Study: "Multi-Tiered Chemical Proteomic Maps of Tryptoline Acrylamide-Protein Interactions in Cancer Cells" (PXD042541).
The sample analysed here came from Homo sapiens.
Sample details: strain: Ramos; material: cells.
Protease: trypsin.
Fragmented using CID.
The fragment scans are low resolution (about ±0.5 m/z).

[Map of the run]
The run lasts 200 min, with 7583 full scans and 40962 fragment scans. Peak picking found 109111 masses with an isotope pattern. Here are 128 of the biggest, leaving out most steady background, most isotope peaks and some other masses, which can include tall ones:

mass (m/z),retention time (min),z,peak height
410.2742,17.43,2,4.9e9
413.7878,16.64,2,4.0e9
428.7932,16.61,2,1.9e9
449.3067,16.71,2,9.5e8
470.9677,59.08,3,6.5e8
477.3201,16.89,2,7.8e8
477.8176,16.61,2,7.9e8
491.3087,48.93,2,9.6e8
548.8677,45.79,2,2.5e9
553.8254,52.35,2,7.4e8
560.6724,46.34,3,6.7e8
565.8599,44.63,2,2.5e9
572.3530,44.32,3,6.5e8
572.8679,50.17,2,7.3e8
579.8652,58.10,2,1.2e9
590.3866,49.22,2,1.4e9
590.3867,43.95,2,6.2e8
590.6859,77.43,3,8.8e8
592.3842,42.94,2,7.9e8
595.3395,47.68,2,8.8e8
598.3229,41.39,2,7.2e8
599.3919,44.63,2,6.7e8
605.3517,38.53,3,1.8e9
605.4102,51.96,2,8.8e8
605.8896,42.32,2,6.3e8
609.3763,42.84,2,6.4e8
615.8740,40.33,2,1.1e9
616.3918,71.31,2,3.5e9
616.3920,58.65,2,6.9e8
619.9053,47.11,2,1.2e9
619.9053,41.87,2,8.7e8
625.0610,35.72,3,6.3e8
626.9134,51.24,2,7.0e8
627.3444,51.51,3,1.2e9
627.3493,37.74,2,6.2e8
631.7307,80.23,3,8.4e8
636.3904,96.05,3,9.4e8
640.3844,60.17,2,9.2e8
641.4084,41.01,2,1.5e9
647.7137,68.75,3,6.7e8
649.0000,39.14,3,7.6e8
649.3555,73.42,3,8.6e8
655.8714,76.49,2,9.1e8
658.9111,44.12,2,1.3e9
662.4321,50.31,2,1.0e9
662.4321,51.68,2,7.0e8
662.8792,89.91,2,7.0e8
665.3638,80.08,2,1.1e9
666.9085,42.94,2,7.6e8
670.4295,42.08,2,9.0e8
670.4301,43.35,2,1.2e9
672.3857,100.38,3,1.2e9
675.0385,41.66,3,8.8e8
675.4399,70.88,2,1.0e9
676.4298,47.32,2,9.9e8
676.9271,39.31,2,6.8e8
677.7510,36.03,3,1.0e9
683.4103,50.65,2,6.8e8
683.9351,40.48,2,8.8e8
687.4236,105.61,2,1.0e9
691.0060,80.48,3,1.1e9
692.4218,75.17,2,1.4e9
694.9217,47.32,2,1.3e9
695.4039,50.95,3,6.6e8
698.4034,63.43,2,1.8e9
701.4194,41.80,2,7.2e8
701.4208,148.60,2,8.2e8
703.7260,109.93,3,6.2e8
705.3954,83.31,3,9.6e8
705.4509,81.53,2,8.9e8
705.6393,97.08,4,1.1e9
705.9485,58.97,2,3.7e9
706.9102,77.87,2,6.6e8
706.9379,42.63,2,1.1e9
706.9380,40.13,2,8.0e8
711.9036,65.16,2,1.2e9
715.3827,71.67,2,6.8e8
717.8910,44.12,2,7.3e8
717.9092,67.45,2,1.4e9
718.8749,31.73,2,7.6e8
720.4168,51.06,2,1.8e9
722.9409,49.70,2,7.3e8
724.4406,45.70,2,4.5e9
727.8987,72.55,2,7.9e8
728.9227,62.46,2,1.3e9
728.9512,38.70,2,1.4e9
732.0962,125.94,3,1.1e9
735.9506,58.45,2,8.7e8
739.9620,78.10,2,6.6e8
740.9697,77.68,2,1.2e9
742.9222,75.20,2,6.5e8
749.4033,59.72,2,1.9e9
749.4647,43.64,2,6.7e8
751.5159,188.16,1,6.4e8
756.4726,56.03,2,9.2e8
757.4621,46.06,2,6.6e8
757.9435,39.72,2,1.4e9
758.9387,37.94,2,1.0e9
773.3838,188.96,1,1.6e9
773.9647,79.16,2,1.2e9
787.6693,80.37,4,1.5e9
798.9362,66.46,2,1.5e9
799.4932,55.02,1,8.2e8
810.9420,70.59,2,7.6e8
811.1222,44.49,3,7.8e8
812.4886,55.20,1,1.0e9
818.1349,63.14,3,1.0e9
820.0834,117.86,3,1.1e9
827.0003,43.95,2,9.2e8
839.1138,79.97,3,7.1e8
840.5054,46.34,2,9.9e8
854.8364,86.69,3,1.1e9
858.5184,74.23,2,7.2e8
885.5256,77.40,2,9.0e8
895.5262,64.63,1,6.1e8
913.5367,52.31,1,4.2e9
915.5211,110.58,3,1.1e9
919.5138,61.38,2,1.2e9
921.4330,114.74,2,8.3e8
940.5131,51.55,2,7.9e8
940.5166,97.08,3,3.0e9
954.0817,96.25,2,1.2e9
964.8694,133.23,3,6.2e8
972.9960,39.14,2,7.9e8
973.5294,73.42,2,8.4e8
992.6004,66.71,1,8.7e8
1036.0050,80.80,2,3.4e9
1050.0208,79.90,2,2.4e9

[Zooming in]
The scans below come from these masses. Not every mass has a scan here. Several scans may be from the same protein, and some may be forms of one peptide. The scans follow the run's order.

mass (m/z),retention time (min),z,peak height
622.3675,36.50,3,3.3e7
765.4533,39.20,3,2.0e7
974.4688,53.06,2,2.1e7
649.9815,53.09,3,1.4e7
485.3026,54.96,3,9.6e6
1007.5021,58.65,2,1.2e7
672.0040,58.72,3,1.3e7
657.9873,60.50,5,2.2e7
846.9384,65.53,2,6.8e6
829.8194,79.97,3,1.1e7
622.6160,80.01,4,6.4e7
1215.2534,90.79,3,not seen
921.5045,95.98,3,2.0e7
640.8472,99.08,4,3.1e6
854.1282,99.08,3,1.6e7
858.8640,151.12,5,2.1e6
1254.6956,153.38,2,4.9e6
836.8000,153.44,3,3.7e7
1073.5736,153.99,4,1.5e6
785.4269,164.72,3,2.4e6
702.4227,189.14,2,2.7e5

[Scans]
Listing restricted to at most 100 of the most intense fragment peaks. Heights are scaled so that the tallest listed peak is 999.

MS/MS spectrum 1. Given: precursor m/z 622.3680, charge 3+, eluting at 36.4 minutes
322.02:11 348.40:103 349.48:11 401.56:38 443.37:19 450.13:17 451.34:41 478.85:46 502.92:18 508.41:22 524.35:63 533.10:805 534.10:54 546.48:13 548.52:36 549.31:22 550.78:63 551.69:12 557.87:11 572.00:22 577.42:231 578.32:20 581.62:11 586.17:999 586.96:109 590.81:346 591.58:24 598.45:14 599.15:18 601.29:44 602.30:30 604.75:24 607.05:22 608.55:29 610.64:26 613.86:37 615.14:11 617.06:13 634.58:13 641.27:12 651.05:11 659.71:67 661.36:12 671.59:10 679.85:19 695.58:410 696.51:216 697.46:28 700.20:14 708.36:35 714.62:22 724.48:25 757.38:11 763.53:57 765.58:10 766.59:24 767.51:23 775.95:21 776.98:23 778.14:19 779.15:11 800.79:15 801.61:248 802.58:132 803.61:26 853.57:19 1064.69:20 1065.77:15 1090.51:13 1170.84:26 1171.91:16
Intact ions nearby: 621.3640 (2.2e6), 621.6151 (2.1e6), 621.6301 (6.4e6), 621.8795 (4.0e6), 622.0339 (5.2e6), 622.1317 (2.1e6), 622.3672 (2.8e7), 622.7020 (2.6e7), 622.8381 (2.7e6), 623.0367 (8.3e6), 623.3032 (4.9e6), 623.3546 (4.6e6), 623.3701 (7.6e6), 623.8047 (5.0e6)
Proposed peptide: K(tmtpro)DPGVPNSAPFK(tmtpro)
ID confidence: 95%
From: Guanine nucleotide-binding protein-like 3 (GNL3, Q9BVP2)
Peak assignments: 451.34 y1 +K(tmtpro), 695.58 y3 +PF, 348.40 y3 2+, 766.59 y4 +A, 533.10 y7 2+ +PNS, 659.71 y10 2+ +PGV, 548.52 b2 +K(tmtpro)D, 801.61 b5 +PGV, 401.56 b5 2+, 1170.84 b9, 586.17 b9 2+, 696.51 y3 iso1, 802.58 b5 iso1, 1171.91 b9 iso1

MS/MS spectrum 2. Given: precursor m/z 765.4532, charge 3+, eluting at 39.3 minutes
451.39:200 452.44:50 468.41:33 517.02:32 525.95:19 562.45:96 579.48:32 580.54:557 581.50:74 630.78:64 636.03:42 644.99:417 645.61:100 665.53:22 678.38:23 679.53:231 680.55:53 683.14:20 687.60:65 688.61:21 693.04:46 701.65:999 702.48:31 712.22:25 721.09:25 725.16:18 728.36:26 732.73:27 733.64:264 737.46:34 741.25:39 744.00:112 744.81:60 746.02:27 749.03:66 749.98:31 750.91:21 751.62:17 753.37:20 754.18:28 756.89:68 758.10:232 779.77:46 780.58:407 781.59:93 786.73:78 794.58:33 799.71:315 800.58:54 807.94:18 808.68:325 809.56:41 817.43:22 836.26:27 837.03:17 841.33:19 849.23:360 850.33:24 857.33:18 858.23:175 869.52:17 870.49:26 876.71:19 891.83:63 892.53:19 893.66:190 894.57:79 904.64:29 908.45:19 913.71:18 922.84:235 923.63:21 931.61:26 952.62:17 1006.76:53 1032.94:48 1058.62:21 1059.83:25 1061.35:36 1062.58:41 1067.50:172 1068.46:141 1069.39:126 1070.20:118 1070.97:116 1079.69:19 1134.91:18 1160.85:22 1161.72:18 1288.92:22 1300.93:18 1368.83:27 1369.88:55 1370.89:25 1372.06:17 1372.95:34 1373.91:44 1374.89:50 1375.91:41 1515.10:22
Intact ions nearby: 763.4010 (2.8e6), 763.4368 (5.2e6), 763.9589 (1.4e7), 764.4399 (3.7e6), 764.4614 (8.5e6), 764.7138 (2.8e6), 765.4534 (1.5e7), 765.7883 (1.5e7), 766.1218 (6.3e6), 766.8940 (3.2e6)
Proposed peptide: (tmtpro)-RSQVEQQQLITVEK(tmtpro)
ID confidence: 99%
From: ATPase family AAA domain-containing protein 2 (ATAD2, Q6PL18)
Peak assignments: 451.39 y1 +K(tmtpro), 580.54 y2 +E, 679.53 y3 +V, 780.58 y4 +T, 893.66 y5 +I, 1006.76 y6 +L, 904.64 b5, 1160.85 b7 +QQ, 1288.92 b8 +Q, 644.99 b8 2+, 701.65 b9 2+ +L, 758.10 b10 2+ +I, 808.68 b11 2+ +T, 858.23 b12 2+ +V, 922.84 b13 2+ +E, 562.45 y2-H2O, 799.71 b11-H2O 2+, 849.23 b12-H2O 2+, 452.44 y1 iso1, 581.50 y2 iso1, 680.55 y3 iso1, 781.59 y4 iso1, 894.57 y5 iso1, 1161.72 b7 iso1

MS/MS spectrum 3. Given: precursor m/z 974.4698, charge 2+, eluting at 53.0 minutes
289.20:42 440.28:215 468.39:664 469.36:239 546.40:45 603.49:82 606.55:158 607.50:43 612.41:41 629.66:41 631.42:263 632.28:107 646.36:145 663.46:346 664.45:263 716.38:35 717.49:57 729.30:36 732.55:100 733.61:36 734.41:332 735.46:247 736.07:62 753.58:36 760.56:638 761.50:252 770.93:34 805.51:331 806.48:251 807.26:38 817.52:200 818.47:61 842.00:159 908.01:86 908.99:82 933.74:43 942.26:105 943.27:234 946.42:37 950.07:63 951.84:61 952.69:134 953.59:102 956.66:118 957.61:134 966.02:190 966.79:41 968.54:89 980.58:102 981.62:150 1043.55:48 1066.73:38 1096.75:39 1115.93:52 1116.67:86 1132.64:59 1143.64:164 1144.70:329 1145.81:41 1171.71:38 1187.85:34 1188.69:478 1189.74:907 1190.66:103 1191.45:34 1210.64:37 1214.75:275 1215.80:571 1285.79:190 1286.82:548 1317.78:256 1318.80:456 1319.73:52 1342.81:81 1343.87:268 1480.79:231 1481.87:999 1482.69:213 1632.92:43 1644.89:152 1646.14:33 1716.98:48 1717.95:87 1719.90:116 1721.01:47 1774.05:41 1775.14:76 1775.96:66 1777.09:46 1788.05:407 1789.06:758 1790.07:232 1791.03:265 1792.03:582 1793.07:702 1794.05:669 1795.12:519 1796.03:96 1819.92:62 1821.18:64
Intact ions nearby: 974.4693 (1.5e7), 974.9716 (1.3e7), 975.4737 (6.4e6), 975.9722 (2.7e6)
Proposed peptide: (tmtpro)-YYEGYYAAGPGYGGR
ID confidence: 99%
From: Lipoma-preferred partner (LPP, Q93052)
Peak assignments: 289.20 y3 +GGR, 606.55 y6 +PGY, 663.46 y7 +G, 734.41 y8 +A, 805.51 y9 +A, 968.54 y10 +Y, 1188.69 y12 +GY, 1317.78 y13 +E, 1480.79 y14 +Y, 468.39 b1 +(tmtpro)-Y, 631.42 b2 +Y, 760.56 b3 +E, 817.52 b4 +G, 980.58 b5 +Y, 1143.64 b6 +Y, 1214.75 b7 +A, 1285.79 b8 +A, 1342.81 b9 +G, 1716.98 b13, 1774.05 b14 +G, 646.36 y7-NH3, 717.49 y8-NH3, 1171.71 y12-NH3, 440.28 a1, 603.49 a2, 732.55 a3, 952.69 a5, 469.36 b1 iso1, 607.50 y6 iso1, 632.28 b2 iso1, 761.50 b3 iso1, 818.47 b4 iso1

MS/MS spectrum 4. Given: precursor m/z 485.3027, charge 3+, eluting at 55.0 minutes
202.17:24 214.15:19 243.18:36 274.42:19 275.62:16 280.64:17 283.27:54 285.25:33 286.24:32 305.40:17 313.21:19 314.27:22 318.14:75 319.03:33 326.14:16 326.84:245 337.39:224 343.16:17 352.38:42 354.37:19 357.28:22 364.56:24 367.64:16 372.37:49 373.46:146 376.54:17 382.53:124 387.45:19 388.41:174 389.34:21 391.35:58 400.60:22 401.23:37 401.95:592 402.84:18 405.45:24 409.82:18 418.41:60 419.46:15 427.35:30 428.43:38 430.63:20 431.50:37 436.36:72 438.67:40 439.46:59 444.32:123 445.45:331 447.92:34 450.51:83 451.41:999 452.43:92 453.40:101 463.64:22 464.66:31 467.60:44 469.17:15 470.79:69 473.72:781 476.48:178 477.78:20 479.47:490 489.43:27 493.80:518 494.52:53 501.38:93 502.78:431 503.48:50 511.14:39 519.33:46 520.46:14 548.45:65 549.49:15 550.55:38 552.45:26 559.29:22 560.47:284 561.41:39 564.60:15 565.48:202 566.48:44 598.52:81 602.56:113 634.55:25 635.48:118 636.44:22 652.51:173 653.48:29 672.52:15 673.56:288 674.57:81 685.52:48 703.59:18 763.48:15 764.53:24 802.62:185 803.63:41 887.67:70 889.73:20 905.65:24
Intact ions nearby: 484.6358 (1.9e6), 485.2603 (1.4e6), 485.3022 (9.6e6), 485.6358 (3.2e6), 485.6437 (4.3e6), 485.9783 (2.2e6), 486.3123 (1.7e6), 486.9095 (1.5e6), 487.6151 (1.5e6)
Proposed peptide: (tmtpro)-LAALESNK(tmtpro)
ID confidence: 99%
From: Serine/threonine-protein kinase tousled-like 1 (TLK1, Q9UKI8)
Peak assignments: 451.41 y1 +K(tmtpro), 565.48 y2 +N, 652.51 y3 +S, 326.84 y3 2+, 391.35 y4 2+ +E, 447.92 y5 2+ +L, 418.41 b1 +(tmtpro)-L, 489.43 b2 +A, 560.47 b3 +A, 673.56 b4 +L, 337.39 b4 2+, 802.62 b5 +E, 401.95 b5 2+, 889.73 b6 +S, 445.45 b6 2+, 502.78 b7 2+ +N, 548.45 y2-NH3, 635.48 y3-NH3, 382.53 y4-H2O 2+, 479.47 precursor-H2O 3+, 419.46 b1 iso1, 452.43 y1 iso1, 549.49 y2-NH3 iso1, 561.41 b3 iso1, 566.48 y2 iso1, 636.44 y3-NH3 iso1, 653.48 y3 iso1, 674.57 b4 iso1, 803.63 b5 iso1

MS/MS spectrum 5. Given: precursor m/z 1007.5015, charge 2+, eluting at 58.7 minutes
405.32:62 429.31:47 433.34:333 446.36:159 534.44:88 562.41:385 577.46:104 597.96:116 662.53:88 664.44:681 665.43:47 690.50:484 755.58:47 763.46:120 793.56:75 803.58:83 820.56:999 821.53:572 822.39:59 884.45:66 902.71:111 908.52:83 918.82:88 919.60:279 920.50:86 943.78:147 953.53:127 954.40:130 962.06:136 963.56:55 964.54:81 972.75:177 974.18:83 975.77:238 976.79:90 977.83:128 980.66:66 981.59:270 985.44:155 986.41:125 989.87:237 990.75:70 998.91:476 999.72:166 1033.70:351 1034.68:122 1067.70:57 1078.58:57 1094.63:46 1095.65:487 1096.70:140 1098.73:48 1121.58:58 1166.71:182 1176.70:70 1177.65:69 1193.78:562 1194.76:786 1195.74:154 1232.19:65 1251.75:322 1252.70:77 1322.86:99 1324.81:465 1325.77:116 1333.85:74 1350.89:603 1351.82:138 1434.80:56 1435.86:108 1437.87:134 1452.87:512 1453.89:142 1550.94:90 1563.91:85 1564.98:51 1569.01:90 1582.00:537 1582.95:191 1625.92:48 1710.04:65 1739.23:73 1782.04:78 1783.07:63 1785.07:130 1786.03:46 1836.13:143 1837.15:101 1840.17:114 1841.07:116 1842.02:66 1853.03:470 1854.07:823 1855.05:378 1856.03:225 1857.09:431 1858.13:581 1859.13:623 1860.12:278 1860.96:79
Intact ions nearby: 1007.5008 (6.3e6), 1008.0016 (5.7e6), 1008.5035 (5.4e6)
Proposed peptide: (tmtpro)-QEQMC(cam)NVGVSMGLTR
ID confidence: 99%
From: Guanine nucleotide-binding protein-like 3 (GNL3, Q9BVP2)
Peak assignments: 446.36 y4, 577.46 y5 +M, 664.44 y6 +S, 763.46 y7 +V, 820.56 y8 +G, 919.60 y9 +V, 1033.70 y10 +N, 1193.78 y11 +C(cam), 1324.81 y12 +M, 1452.87 y13 +Q, 1582.00 y14 +E, 433.34 b1 +(tmtpro)-Q, 562.41 b2 +E, 690.50 b3 +Q, 981.59 b5 +MC(cam), 1095.65 b6 +N, 1194.76 b7 +V, 1251.75 b8 +G, 1350.89 b9 +V, 1437.87 b10 +S, 1569.01 b11 +M, 1625.92 b12 +G, 429.31 y4-NH3, 902.71 y9-NH3, 1434.80 y13-H2O, 1435.86 y13-NH3, 1563.91 y14-H2O, 963.56 b5-H2O, 964.54 b5-NH3, 1078.58 b6-NH3, 1333.85 b9-NH3, 1550.94 b11-H2O, 405.32 a1, 534.44 a2, 662.53 a3, 793.56 a4, 953.53 a5, 1067.70 a6, 1166.71 a7, 803.58 b4-H2O or y8-NH3, 998.91 precursor-H2O 2+, 665.43 y6 iso1, 920.50 y9 iso1, 1034.68 y10 iso1, 1096.70 b6 iso1, 1195.74 b7 iso1, 1252.70 b8 iso1, 1325.77 y12 iso1, 1351.82 b9 iso1, 1453.89 y13 iso1, 1564.98 y14-H2O iso1, 1582.95 y14 iso1

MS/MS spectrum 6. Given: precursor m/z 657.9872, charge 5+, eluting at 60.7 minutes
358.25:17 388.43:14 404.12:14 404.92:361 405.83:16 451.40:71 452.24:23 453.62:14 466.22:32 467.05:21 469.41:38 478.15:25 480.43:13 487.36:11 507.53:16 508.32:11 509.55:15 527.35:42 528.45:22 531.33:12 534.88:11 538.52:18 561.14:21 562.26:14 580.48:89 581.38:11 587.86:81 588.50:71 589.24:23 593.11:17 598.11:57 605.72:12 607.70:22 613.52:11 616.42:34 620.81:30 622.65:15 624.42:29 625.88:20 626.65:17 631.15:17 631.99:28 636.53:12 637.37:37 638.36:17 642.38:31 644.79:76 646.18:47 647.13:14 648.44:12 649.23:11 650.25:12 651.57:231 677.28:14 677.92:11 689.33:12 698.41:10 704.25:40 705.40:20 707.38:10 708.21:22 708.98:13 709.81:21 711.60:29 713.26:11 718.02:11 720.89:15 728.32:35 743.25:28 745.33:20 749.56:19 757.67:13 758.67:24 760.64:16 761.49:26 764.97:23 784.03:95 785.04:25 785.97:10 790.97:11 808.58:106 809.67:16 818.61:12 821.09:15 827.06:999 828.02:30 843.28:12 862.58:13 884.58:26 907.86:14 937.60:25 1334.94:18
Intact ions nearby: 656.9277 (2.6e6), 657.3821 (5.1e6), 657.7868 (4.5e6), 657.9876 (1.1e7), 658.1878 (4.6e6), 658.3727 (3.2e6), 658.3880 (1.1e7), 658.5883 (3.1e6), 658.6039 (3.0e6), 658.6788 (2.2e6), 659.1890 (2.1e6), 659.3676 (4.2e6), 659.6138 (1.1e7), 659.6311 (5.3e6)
Proposed peptide: (tmtpro)-K(tmtpro)LETNPDIK(tmtpro)PSNVEPMEK(tmtpro)
ID confidence: 99%
From: Guanine nucleotide-binding protein-like 3 (GNL3, Q9BVP2)
Peak assignments: 451.40 y1 +K(tmtpro), 580.48 y2 +E, 711.60 y3 +M, 808.58 y4 +P, 404.92 y4 2+, 937.60 y5 +E, 469.41 y5 2+, 598.11 b5 2+, 704.25 b7 2+ +PD, 651.57 b9 3+ +IK(tmtpro), 784.03 b13 3+, 827.06 b14 3+ +E, 452.24 y1 iso1, 581.38 y2 iso1, 809.67 y4 iso1

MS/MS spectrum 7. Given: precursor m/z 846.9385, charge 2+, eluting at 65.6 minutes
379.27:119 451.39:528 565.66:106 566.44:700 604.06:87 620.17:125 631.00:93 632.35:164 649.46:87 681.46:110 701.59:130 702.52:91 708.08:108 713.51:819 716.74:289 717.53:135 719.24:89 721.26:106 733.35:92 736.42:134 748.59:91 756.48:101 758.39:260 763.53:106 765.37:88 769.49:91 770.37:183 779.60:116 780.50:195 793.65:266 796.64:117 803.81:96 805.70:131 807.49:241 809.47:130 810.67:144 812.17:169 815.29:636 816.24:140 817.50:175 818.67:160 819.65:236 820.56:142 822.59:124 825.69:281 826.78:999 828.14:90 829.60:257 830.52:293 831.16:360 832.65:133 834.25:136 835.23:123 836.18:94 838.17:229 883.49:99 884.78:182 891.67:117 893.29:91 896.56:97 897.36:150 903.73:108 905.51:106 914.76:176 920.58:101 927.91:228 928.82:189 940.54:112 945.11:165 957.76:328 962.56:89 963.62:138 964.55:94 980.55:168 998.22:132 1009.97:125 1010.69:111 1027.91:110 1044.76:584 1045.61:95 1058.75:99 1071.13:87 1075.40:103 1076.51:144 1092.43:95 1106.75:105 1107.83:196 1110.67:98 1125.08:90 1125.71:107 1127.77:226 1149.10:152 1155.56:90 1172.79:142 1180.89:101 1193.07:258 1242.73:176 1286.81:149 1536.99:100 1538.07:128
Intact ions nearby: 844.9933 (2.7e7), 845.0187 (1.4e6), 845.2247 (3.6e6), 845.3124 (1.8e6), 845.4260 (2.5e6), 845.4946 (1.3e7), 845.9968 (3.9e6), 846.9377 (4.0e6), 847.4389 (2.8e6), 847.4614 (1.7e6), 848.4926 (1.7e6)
Proposed peptide: YSGVNQSMLFDK(tmtpro)
ID confidence: 99%
From: ATPase family AAA domain-containing protein 2 (ATAD2, Q6PL18)
Peak assignments: 451.39 y1 +K(tmtpro), 566.44 y2 +D, 713.51 y3 +F, 826.78 y4 +L, 957.76 y5 +M, 1044.76 y6 +S, 1172.79 y7 +Q, 1286.81 y8 +N, 649.46 b6, 736.42 b7 +S, 980.55 b9 +ML, 1127.77 b10 +F, 1242.73 b11 +D, 632.35 b6-NH3, 962.56 b9-H2O, 963.62 b9-NH3, 1110.67 b10-NH3, 379.27 a4, 838.17 precursor-H2O 2+, 964.55 b9-NH3 iso1, 1045.61 y6 iso1

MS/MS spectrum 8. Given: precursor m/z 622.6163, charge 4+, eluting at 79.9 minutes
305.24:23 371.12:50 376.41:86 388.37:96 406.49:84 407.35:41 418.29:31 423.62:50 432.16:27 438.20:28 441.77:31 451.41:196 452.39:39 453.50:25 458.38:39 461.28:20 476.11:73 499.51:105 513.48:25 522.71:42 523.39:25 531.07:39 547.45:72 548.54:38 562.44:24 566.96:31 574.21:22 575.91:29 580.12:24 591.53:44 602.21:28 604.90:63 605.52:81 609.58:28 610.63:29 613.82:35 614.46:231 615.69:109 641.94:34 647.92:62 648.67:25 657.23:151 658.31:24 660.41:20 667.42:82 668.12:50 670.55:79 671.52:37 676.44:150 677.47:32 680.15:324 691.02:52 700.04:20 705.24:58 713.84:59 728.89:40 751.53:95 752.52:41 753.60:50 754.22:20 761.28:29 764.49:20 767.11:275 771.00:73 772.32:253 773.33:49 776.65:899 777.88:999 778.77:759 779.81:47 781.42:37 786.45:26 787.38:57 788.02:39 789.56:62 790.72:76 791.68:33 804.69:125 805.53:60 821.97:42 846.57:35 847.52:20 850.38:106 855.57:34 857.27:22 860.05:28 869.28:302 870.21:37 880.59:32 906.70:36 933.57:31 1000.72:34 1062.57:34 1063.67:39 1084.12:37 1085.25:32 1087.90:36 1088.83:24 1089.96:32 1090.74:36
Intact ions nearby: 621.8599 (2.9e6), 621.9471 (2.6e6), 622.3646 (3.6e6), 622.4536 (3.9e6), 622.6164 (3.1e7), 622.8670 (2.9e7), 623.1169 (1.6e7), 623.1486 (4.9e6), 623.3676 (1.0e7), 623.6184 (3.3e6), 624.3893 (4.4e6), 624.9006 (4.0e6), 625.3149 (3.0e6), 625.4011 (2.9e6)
Proposed peptide: (tmtpro)-IEELGSELK(tmtpro)EHYK(tmtpro)
ID confidence: 99%
From: DNA polymerase alpha subunit B (POLA2, Q14181)
Peak assignments: 451.41 y1 +K(tmtpro), 614.46 y2 +Y, 751.53 y3 +H, 376.41 y3 2+, 880.59 y4 +E, 657.23 y5 2+ +K(tmtpro), 777.88 y7 2+ +EL, 850.38 y9 2+ +GS, 418.29 b1 +(tmtpro)-I, 547.45 b2 +E, 676.44 b3 +E, 789.56 b4 +L, 846.57 b5 +G, 933.57 b6 +S, 1062.57 b7 +E, 804.69 b9 2+ +LK(tmtpro), 869.28 b10 2+ +E, 680.15 b12 3+ +HY, 452.39 y1 iso1, 677.47 b3 iso1, 752.52 y3 iso1, 847.52 b5 iso1

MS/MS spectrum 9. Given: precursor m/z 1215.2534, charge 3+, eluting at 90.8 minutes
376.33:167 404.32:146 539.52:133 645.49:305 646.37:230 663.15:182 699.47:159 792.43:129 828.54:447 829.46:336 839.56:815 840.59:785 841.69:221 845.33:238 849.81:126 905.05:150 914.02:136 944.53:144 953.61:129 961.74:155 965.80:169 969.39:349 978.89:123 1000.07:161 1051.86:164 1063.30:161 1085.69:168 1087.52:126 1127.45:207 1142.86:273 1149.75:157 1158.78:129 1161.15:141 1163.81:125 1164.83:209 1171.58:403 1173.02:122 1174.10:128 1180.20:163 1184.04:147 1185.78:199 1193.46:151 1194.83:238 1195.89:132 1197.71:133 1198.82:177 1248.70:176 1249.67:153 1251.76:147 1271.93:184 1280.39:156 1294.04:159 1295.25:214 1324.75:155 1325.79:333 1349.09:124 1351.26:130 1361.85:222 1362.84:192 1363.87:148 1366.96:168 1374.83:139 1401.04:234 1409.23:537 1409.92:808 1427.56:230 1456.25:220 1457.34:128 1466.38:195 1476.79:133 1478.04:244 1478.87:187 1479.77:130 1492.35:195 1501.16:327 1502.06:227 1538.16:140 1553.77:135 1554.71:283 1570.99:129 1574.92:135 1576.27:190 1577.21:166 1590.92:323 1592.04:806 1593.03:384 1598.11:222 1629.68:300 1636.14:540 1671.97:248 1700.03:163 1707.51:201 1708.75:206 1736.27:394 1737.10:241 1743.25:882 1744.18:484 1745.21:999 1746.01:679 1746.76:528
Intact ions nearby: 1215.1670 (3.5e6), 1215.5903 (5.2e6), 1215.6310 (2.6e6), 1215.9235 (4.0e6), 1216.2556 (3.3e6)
Proposed peptide: (tmtpro)-AYC(cam)EPC(cam)YINTLEQC(cam)NVC(cam)SK(tmtpro)PIMER
ID confidence: 99%
From: Lipoma-preferred partner (LPP, Q93052)
Peak assignments: 645.49 y5, 1164.83 y7 +SK(tmtpro), 1324.75 y8 +C(cam), 1198.82 y17 2+, 1280.39 y18 2+ +Y, 376.33 b1 +(tmtpro)-A, 699.47 b3 +YC(cam), 828.54 b4 +E, 1248.70 b7 +PC(cam)Y, 539.52 y6 2+ or b2, 1249.67 b7 iso1

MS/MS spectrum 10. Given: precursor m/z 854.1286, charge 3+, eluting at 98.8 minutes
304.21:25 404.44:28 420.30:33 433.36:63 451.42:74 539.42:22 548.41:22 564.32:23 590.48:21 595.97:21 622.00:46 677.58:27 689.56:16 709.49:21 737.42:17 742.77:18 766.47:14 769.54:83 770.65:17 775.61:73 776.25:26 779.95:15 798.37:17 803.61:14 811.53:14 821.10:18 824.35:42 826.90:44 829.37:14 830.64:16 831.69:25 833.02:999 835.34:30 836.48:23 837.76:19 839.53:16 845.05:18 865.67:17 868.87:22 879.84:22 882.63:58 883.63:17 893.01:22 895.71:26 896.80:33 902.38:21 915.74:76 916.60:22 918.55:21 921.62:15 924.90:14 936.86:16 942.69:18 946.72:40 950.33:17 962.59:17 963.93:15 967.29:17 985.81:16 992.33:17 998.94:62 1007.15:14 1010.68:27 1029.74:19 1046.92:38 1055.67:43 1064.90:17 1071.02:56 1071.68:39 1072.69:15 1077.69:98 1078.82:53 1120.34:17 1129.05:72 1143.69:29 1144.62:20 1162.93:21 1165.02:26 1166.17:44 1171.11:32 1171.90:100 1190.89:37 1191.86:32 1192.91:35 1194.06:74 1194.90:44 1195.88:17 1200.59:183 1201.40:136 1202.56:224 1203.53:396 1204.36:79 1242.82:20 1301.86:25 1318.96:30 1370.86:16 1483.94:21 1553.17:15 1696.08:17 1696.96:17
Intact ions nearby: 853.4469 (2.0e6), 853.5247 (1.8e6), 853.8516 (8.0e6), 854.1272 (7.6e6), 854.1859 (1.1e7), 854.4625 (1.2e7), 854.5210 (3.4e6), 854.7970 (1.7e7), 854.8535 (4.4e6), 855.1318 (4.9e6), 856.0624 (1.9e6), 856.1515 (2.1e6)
Proposed peptide: (tmtpro)-DYGEIFNVQLPDK(tmtpro)EER
ID confidence: 99%
From: ATPase family AAA domain-containing protein 2 (ATAD2, Q6PL18)
Peak assignments: 304.21 y2 +ER, 433.36 y3 +E, 1077.69 y6 +PDK(tmtpro), 539.42 y6 2+, 1190.89 y7 +L, 595.97 y7 2+, 1318.96 y8 +Q, 709.49 y9 2+ +V, 896.80 y12 2+ +IFN, 420.30 b1 +(tmtpro)-D, 769.54 b4 +YGE, 882.63 b5 +I, 1143.69 b7 +FN, 1242.82 b8 +V, 622.00 b8 2+, 1483.94 b10 +QL, 770.65 b4 iso1, 883.63 b5 iso1, 1078.82 y6 iso1, 1144.62 b7 iso1, 1191.86 y7 iso1

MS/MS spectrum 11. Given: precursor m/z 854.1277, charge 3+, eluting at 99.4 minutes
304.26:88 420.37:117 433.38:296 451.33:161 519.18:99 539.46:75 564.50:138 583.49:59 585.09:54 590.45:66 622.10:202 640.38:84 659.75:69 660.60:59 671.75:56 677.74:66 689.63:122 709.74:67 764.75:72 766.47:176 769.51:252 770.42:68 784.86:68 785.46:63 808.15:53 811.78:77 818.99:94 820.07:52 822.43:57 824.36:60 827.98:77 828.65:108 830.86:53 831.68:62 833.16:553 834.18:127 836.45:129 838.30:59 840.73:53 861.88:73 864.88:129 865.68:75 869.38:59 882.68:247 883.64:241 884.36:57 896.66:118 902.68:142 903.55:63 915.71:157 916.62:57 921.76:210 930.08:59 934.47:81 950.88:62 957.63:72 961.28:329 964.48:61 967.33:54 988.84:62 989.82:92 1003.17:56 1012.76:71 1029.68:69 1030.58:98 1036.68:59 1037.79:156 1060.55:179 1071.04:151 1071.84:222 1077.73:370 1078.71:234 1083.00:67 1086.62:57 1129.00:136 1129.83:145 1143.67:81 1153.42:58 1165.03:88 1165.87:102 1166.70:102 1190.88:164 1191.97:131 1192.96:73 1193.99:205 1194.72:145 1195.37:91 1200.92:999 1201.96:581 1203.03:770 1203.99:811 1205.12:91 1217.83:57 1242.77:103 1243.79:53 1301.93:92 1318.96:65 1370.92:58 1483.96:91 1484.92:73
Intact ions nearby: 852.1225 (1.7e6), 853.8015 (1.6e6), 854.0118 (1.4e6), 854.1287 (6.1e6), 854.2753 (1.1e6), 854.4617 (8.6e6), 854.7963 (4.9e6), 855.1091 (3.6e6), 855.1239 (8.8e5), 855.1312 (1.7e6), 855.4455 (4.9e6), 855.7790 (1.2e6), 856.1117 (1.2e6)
The same precursor as scan 10. The peaks in common include scan 10's y2, y3, y6, y6 2+, y7, y8, y9 2+ and y12 2+.
Proposed peptide: (tmtpro)-DYGEIFNVQLPDK(tmtpro)EER
ID confidence: 99%
From: ATPase family AAA domain-containing protein 2 (ATAD2, Q6PL18)
Peak assignments: 304.26 y2 +ER, 433.38 y3 +E, 1077.73 y6 +PDK(tmtpro), 539.46 y6 2+, 1190.88 y7 +L, 1318.96 y8 +Q, 709.74 y9 2+ +V, 766.47 y10 2+ +N, 896.66 y12 2+ +IF, 961.28 y13 2+ +E, 989.82 y14 2+ +G, 420.37 b1 +(tmtpro)-D, 583.49 b2 +Y, 640.38 b3 +G, 769.51 b4 +E, 882.68 b5 +I, 1029.68 b6 +F, 1143.67 b7 +N, 1242.77 b8 +V, 622.10 b8 2+, 1370.92 b9 +Q, 1483.96 b10 +L, 1193.99 b15 2+, 770.42 b4 iso1, 1078.71 y6 iso1, 1191.97 y7 iso1, 1243.79 b8 iso1, 1484.92 b10 iso1

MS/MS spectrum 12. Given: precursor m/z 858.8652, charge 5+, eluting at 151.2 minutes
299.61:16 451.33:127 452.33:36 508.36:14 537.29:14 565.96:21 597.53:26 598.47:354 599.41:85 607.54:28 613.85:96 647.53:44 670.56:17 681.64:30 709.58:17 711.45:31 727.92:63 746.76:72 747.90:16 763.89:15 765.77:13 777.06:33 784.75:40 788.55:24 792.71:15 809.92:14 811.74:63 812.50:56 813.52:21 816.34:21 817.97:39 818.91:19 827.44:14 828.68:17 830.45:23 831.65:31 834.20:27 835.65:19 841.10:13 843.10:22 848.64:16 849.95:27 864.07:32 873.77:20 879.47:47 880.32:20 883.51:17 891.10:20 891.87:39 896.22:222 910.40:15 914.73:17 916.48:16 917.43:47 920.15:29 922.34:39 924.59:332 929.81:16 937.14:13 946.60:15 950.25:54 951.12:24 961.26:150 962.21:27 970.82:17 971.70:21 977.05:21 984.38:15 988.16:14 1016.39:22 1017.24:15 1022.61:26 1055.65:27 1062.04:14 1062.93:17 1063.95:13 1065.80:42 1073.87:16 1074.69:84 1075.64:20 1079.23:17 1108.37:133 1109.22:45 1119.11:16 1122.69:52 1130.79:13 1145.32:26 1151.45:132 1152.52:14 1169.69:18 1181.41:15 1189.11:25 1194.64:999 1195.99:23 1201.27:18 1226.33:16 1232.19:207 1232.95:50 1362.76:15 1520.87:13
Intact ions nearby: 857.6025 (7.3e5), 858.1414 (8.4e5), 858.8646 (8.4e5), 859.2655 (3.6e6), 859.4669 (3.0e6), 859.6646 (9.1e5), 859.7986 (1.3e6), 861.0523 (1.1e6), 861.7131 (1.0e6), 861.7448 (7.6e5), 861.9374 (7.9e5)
Proposed peptide: (tmtpro)-AVNGAENDPFVRPNLPQLLTLAEYHEQEEIFK(tmtpro)
ID confidence: 98%
From: Serine/threonine-protein kinase tousled-like 1 (TLK1, Q9UKI8)
Peak assignments: 451.33 y1 +K(tmtpro), 598.47 y2 +F, 711.45 y3 +I, 613.85 y7 2+, 864.07 y11 2+, 950.25 b15 2+, 1108.37 b27 3+, 452.33 y1 iso1, 599.41 y2 iso1

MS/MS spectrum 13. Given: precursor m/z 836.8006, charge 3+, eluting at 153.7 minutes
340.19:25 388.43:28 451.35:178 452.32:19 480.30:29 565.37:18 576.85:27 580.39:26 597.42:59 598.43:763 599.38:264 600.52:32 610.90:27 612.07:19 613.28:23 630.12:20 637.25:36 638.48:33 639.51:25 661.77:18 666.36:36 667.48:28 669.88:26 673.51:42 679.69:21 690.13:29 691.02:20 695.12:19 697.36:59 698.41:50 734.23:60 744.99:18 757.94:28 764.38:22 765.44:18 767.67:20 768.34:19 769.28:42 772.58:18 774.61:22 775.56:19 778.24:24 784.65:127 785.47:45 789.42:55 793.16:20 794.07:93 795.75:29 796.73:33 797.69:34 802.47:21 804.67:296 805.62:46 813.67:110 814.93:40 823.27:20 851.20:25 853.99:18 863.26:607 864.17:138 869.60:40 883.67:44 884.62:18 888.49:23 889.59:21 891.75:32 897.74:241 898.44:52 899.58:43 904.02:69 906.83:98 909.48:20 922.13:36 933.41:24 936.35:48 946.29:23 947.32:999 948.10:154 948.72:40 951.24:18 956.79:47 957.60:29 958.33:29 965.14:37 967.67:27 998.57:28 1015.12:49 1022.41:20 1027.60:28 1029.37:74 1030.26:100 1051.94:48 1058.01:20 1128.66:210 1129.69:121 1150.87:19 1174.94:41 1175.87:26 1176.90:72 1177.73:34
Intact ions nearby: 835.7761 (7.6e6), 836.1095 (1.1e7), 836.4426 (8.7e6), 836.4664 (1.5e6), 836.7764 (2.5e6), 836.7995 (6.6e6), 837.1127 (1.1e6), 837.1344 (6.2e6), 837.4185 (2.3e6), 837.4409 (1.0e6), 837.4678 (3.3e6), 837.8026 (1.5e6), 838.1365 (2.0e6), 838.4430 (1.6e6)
Proposed peptide: (tmtpro)-TYTDELTPIESAVSVFK(tmtpro)
ID confidence: 99%
From: NADH dehydrogenase [ubiquinone] iron-sulfur protein 3, mitochondrial (NDUFS3, O75489)
Peak assignments: 451.35 y1 +K(tmtpro), 598.43 y2 +F, 784.65 y4 +SV, 883.67 y5 +V, 1027.60 b6, 1128.66 b7 +T, 813.67 b12 2+, 863.26 b13 2+ +V, 906.83 b14 2+ +S, 580.39 y2-H2O, 804.67 b12-H2O 2+, 897.74 b14-H2O 2+, 947.32 b15-H2O 2+, 452.32 y1 iso1, 599.38 y2 iso1, 884.62 y5 iso1, 1129.69 b7 iso1

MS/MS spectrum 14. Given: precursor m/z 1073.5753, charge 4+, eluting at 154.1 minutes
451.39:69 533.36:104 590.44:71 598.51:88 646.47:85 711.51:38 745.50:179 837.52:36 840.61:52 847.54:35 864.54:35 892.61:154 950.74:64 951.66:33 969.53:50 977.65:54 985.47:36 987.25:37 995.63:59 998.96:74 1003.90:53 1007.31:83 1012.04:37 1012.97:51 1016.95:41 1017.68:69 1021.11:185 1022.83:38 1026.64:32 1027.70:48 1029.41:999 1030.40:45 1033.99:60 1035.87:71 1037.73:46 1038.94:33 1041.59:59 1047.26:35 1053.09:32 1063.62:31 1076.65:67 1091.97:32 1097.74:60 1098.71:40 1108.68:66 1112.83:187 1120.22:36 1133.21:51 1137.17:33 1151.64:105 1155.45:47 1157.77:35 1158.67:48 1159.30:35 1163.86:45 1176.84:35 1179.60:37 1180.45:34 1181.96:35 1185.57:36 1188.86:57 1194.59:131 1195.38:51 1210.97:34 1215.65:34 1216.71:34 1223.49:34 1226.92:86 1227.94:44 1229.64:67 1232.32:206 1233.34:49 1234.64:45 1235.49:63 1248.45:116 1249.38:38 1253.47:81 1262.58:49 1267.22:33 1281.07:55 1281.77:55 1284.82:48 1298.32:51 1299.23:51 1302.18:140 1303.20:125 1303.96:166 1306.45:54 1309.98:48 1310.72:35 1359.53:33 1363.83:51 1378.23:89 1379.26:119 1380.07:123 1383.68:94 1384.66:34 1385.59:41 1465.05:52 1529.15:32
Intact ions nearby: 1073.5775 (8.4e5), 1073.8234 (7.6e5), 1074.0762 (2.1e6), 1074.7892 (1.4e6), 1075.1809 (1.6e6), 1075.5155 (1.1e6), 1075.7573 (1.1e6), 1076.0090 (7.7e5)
Relative to scan 12, the neutral mass is about 0.98 Da heavier. Shared peaks include scan 12's y1, y2 and y3.
Proposed peptide: (tmtpro)-AVN(deam)GAENDPFVRPNLPQLLTLAEYHEQEEIFK(tmtpro)
ID confidence: 85%
From: Serine/threonine-protein kinase tousled-like 1 (TLK1, Q9UKI8)
Peak assignments: 451.39 y1 +K(tmtpro), 598.51 y2 +F, 711.51 y3 +I, 840.61 y4 +E, 969.53 y5 +E, 1097.74 y6 +Q, 1363.83 y8 +HE, 1253.47 y18 2+, 590.44 b3 +(tmtpro)-AVN(deam), 847.54 b6 +GAE, 1076.65 b8 +ND, 1383.68 b23 2+, 1151.64 b28 3+, 1194.59 b29 3+ +E, 1232.32 b30 3+ +I, 1226.92 b20 2+ or y7, 1098.71 y6 iso1

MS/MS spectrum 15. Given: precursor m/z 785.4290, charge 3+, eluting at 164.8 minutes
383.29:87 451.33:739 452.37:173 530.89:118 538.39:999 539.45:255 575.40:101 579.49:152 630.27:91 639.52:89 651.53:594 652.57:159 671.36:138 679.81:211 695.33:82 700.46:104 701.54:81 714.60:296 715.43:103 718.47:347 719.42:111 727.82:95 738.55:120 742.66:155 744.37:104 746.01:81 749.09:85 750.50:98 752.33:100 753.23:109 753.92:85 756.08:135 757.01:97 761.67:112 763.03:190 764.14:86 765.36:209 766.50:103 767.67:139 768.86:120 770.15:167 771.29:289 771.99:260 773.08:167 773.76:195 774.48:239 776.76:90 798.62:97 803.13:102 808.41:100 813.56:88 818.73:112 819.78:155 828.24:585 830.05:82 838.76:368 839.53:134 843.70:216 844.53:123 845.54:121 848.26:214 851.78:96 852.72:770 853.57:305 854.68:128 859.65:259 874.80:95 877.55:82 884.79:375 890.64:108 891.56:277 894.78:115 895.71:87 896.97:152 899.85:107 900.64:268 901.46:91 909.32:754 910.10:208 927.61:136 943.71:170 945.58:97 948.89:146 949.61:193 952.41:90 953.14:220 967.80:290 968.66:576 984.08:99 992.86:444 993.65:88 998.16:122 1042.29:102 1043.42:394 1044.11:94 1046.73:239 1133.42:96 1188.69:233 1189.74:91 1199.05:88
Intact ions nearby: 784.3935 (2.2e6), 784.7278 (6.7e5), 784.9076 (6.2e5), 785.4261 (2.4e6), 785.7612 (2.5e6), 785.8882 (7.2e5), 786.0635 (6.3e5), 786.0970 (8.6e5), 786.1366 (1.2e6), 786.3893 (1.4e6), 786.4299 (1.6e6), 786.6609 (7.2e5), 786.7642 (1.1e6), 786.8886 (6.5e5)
Proposed peptide: VGLTSEILNSFEHEFLSK(tmtpro)
ID confidence: 99%
From: DNA polymerase alpha subunit B (POLA2, Q14181)
Peak assignments: 451.33 y1 +K(tmtpro), 538.39 y2 +S, 651.53 y3 +L, 798.62 y4 +F, 828.24 y11 2+, 884.79 y12 2+ +I, 992.86 y14 2+ +SE, 1043.42 y15 2+ +T, 700.46 b7, 813.56 b8 +L, 852.72 b15 2+, 909.32 b16 2+ +L, 714.60 y9 2+ or b13 2+, 927.61 y5 or b9, 452.37 y1 iso1, 539.45 y2 iso1, 652.57 y3 iso1

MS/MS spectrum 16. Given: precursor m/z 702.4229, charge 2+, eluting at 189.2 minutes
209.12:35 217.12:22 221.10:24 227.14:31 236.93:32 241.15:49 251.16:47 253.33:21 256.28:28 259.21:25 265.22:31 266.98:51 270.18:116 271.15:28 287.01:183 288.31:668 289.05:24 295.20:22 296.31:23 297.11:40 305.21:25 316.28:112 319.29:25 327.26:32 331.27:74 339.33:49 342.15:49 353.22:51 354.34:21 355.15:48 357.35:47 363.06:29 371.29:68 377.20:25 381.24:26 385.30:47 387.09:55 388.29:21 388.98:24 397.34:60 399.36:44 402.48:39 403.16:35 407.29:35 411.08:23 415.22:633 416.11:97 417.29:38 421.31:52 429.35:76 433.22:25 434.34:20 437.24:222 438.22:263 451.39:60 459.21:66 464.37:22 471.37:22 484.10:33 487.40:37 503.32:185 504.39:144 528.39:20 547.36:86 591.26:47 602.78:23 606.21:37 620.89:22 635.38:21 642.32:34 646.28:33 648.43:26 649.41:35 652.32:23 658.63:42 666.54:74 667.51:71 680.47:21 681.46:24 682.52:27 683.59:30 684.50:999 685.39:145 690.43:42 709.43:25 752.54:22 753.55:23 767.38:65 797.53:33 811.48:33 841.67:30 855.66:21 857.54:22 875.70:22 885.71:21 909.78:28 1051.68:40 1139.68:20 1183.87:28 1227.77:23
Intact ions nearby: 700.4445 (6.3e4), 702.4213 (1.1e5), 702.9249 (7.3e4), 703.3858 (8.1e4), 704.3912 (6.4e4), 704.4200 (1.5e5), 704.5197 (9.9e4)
Proposed peptide: no peptide assigned

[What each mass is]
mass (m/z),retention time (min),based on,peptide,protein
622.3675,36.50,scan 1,K(tmtpro)DPGVPNSAPFK(tmtpro),GNL3
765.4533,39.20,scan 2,(tmtpro)-RSQVEQQQLITVEK(tmtpro),ATAD2
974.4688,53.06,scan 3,(tmtpro)-YYEGYYAAGPGYGGR,LPP
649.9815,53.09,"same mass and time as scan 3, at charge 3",(tmtpro)-YYEGYYAAGPGYGGR,LPP
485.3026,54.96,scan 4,(tmtpro)-LAALESNK(tmtpro),TLK1
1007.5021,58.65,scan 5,(tmtpro)-QEQMC(cam)NVGVSMGLTR,GNL3
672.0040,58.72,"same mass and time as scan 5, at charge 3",(tmtpro)-QEQMC(cam)NVGVSMGLTR,GNL3
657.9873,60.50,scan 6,(tmtpro)-K(tmtpro)LETNPDIK(tmtpro)PSNVEPMEK(tmtpro),GNL3
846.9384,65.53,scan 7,YSGVNQSMLFDK(tmtpro),ATAD2
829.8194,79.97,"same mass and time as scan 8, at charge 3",(tmtpro)-IEELGSELK(tmtpro)EHYK(tmtpro),POLA2
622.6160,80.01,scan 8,(tmtpro)-IEELGSELK(tmtpro)EHYK(tmtpro),POLA2
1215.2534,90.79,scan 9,(tmtpro)-AYC(cam)EPC(cam)YINTLEQC(cam)NVC(cam)SK(tmtpro)PIMER,LPP
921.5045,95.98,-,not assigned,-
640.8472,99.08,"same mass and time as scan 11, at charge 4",(tmtpro)-DYGEIFNVQLPDK(tmtpro)EER,ATAD2
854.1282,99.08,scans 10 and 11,(tmtpro)-DYGEIFNVQLPDK(tmtpro)EER,ATAD2
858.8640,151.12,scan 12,(tmtpro)-AVNGAENDPFVRPNLPQLLTLAEYHEQEEIFK(tmtpro),TLK1
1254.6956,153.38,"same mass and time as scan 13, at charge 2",(tmtpro)-TYTDELTPIESAVSVFK(tmtpro),NDUFS3
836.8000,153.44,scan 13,(tmtpro)-TYTDELTPIESAVSVFK(tmtpro),NDUFS3
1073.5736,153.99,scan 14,(tmtpro)-AVN(deam)GAENDPFVRPNLPQLLTLAEYHEQEEIFK(tmtpro),TLK1
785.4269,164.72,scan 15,VGLTSEILNSFEHEFLSK(tmtpro),POLA2
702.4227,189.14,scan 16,not assigned,-

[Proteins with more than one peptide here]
- Scans 1, 5 and 6: 3 peptides of Guanine nucleotide-binding protein-like 3 (GNL3, Q9BVP2). These scans cover residues 46-57, 91-108 and 276-290 of its 549 residues.
- Scans 2, 7, 10 and 11: 3 peptides of ATPase family AAA domain-containing protein 2 (ATAD2, Q6PL18). These scans cover residues 164-175, 914-929 and 1301-1314 of its 1390 residues.
- Scans 3 and 9: 2 peptides of Lipoma-preferred partner (LPP, Q93052). These scans cover residues 296-310 and 463-486 of its 612 residues.
- Scans 4, 12 and 14: 2 peptides of Serine/threonine-protein kinase tousled-like 1 (TLK1, Q9UKI8). These scans cover residues 221-228 and 373-404 of its 766 residues.
- Scans 8 and 15: 2 peptides of DNA polymerase alpha subunit B (POLA2, Q14181). These scans cover residues 55-72 and 224-236 of its 598 residues.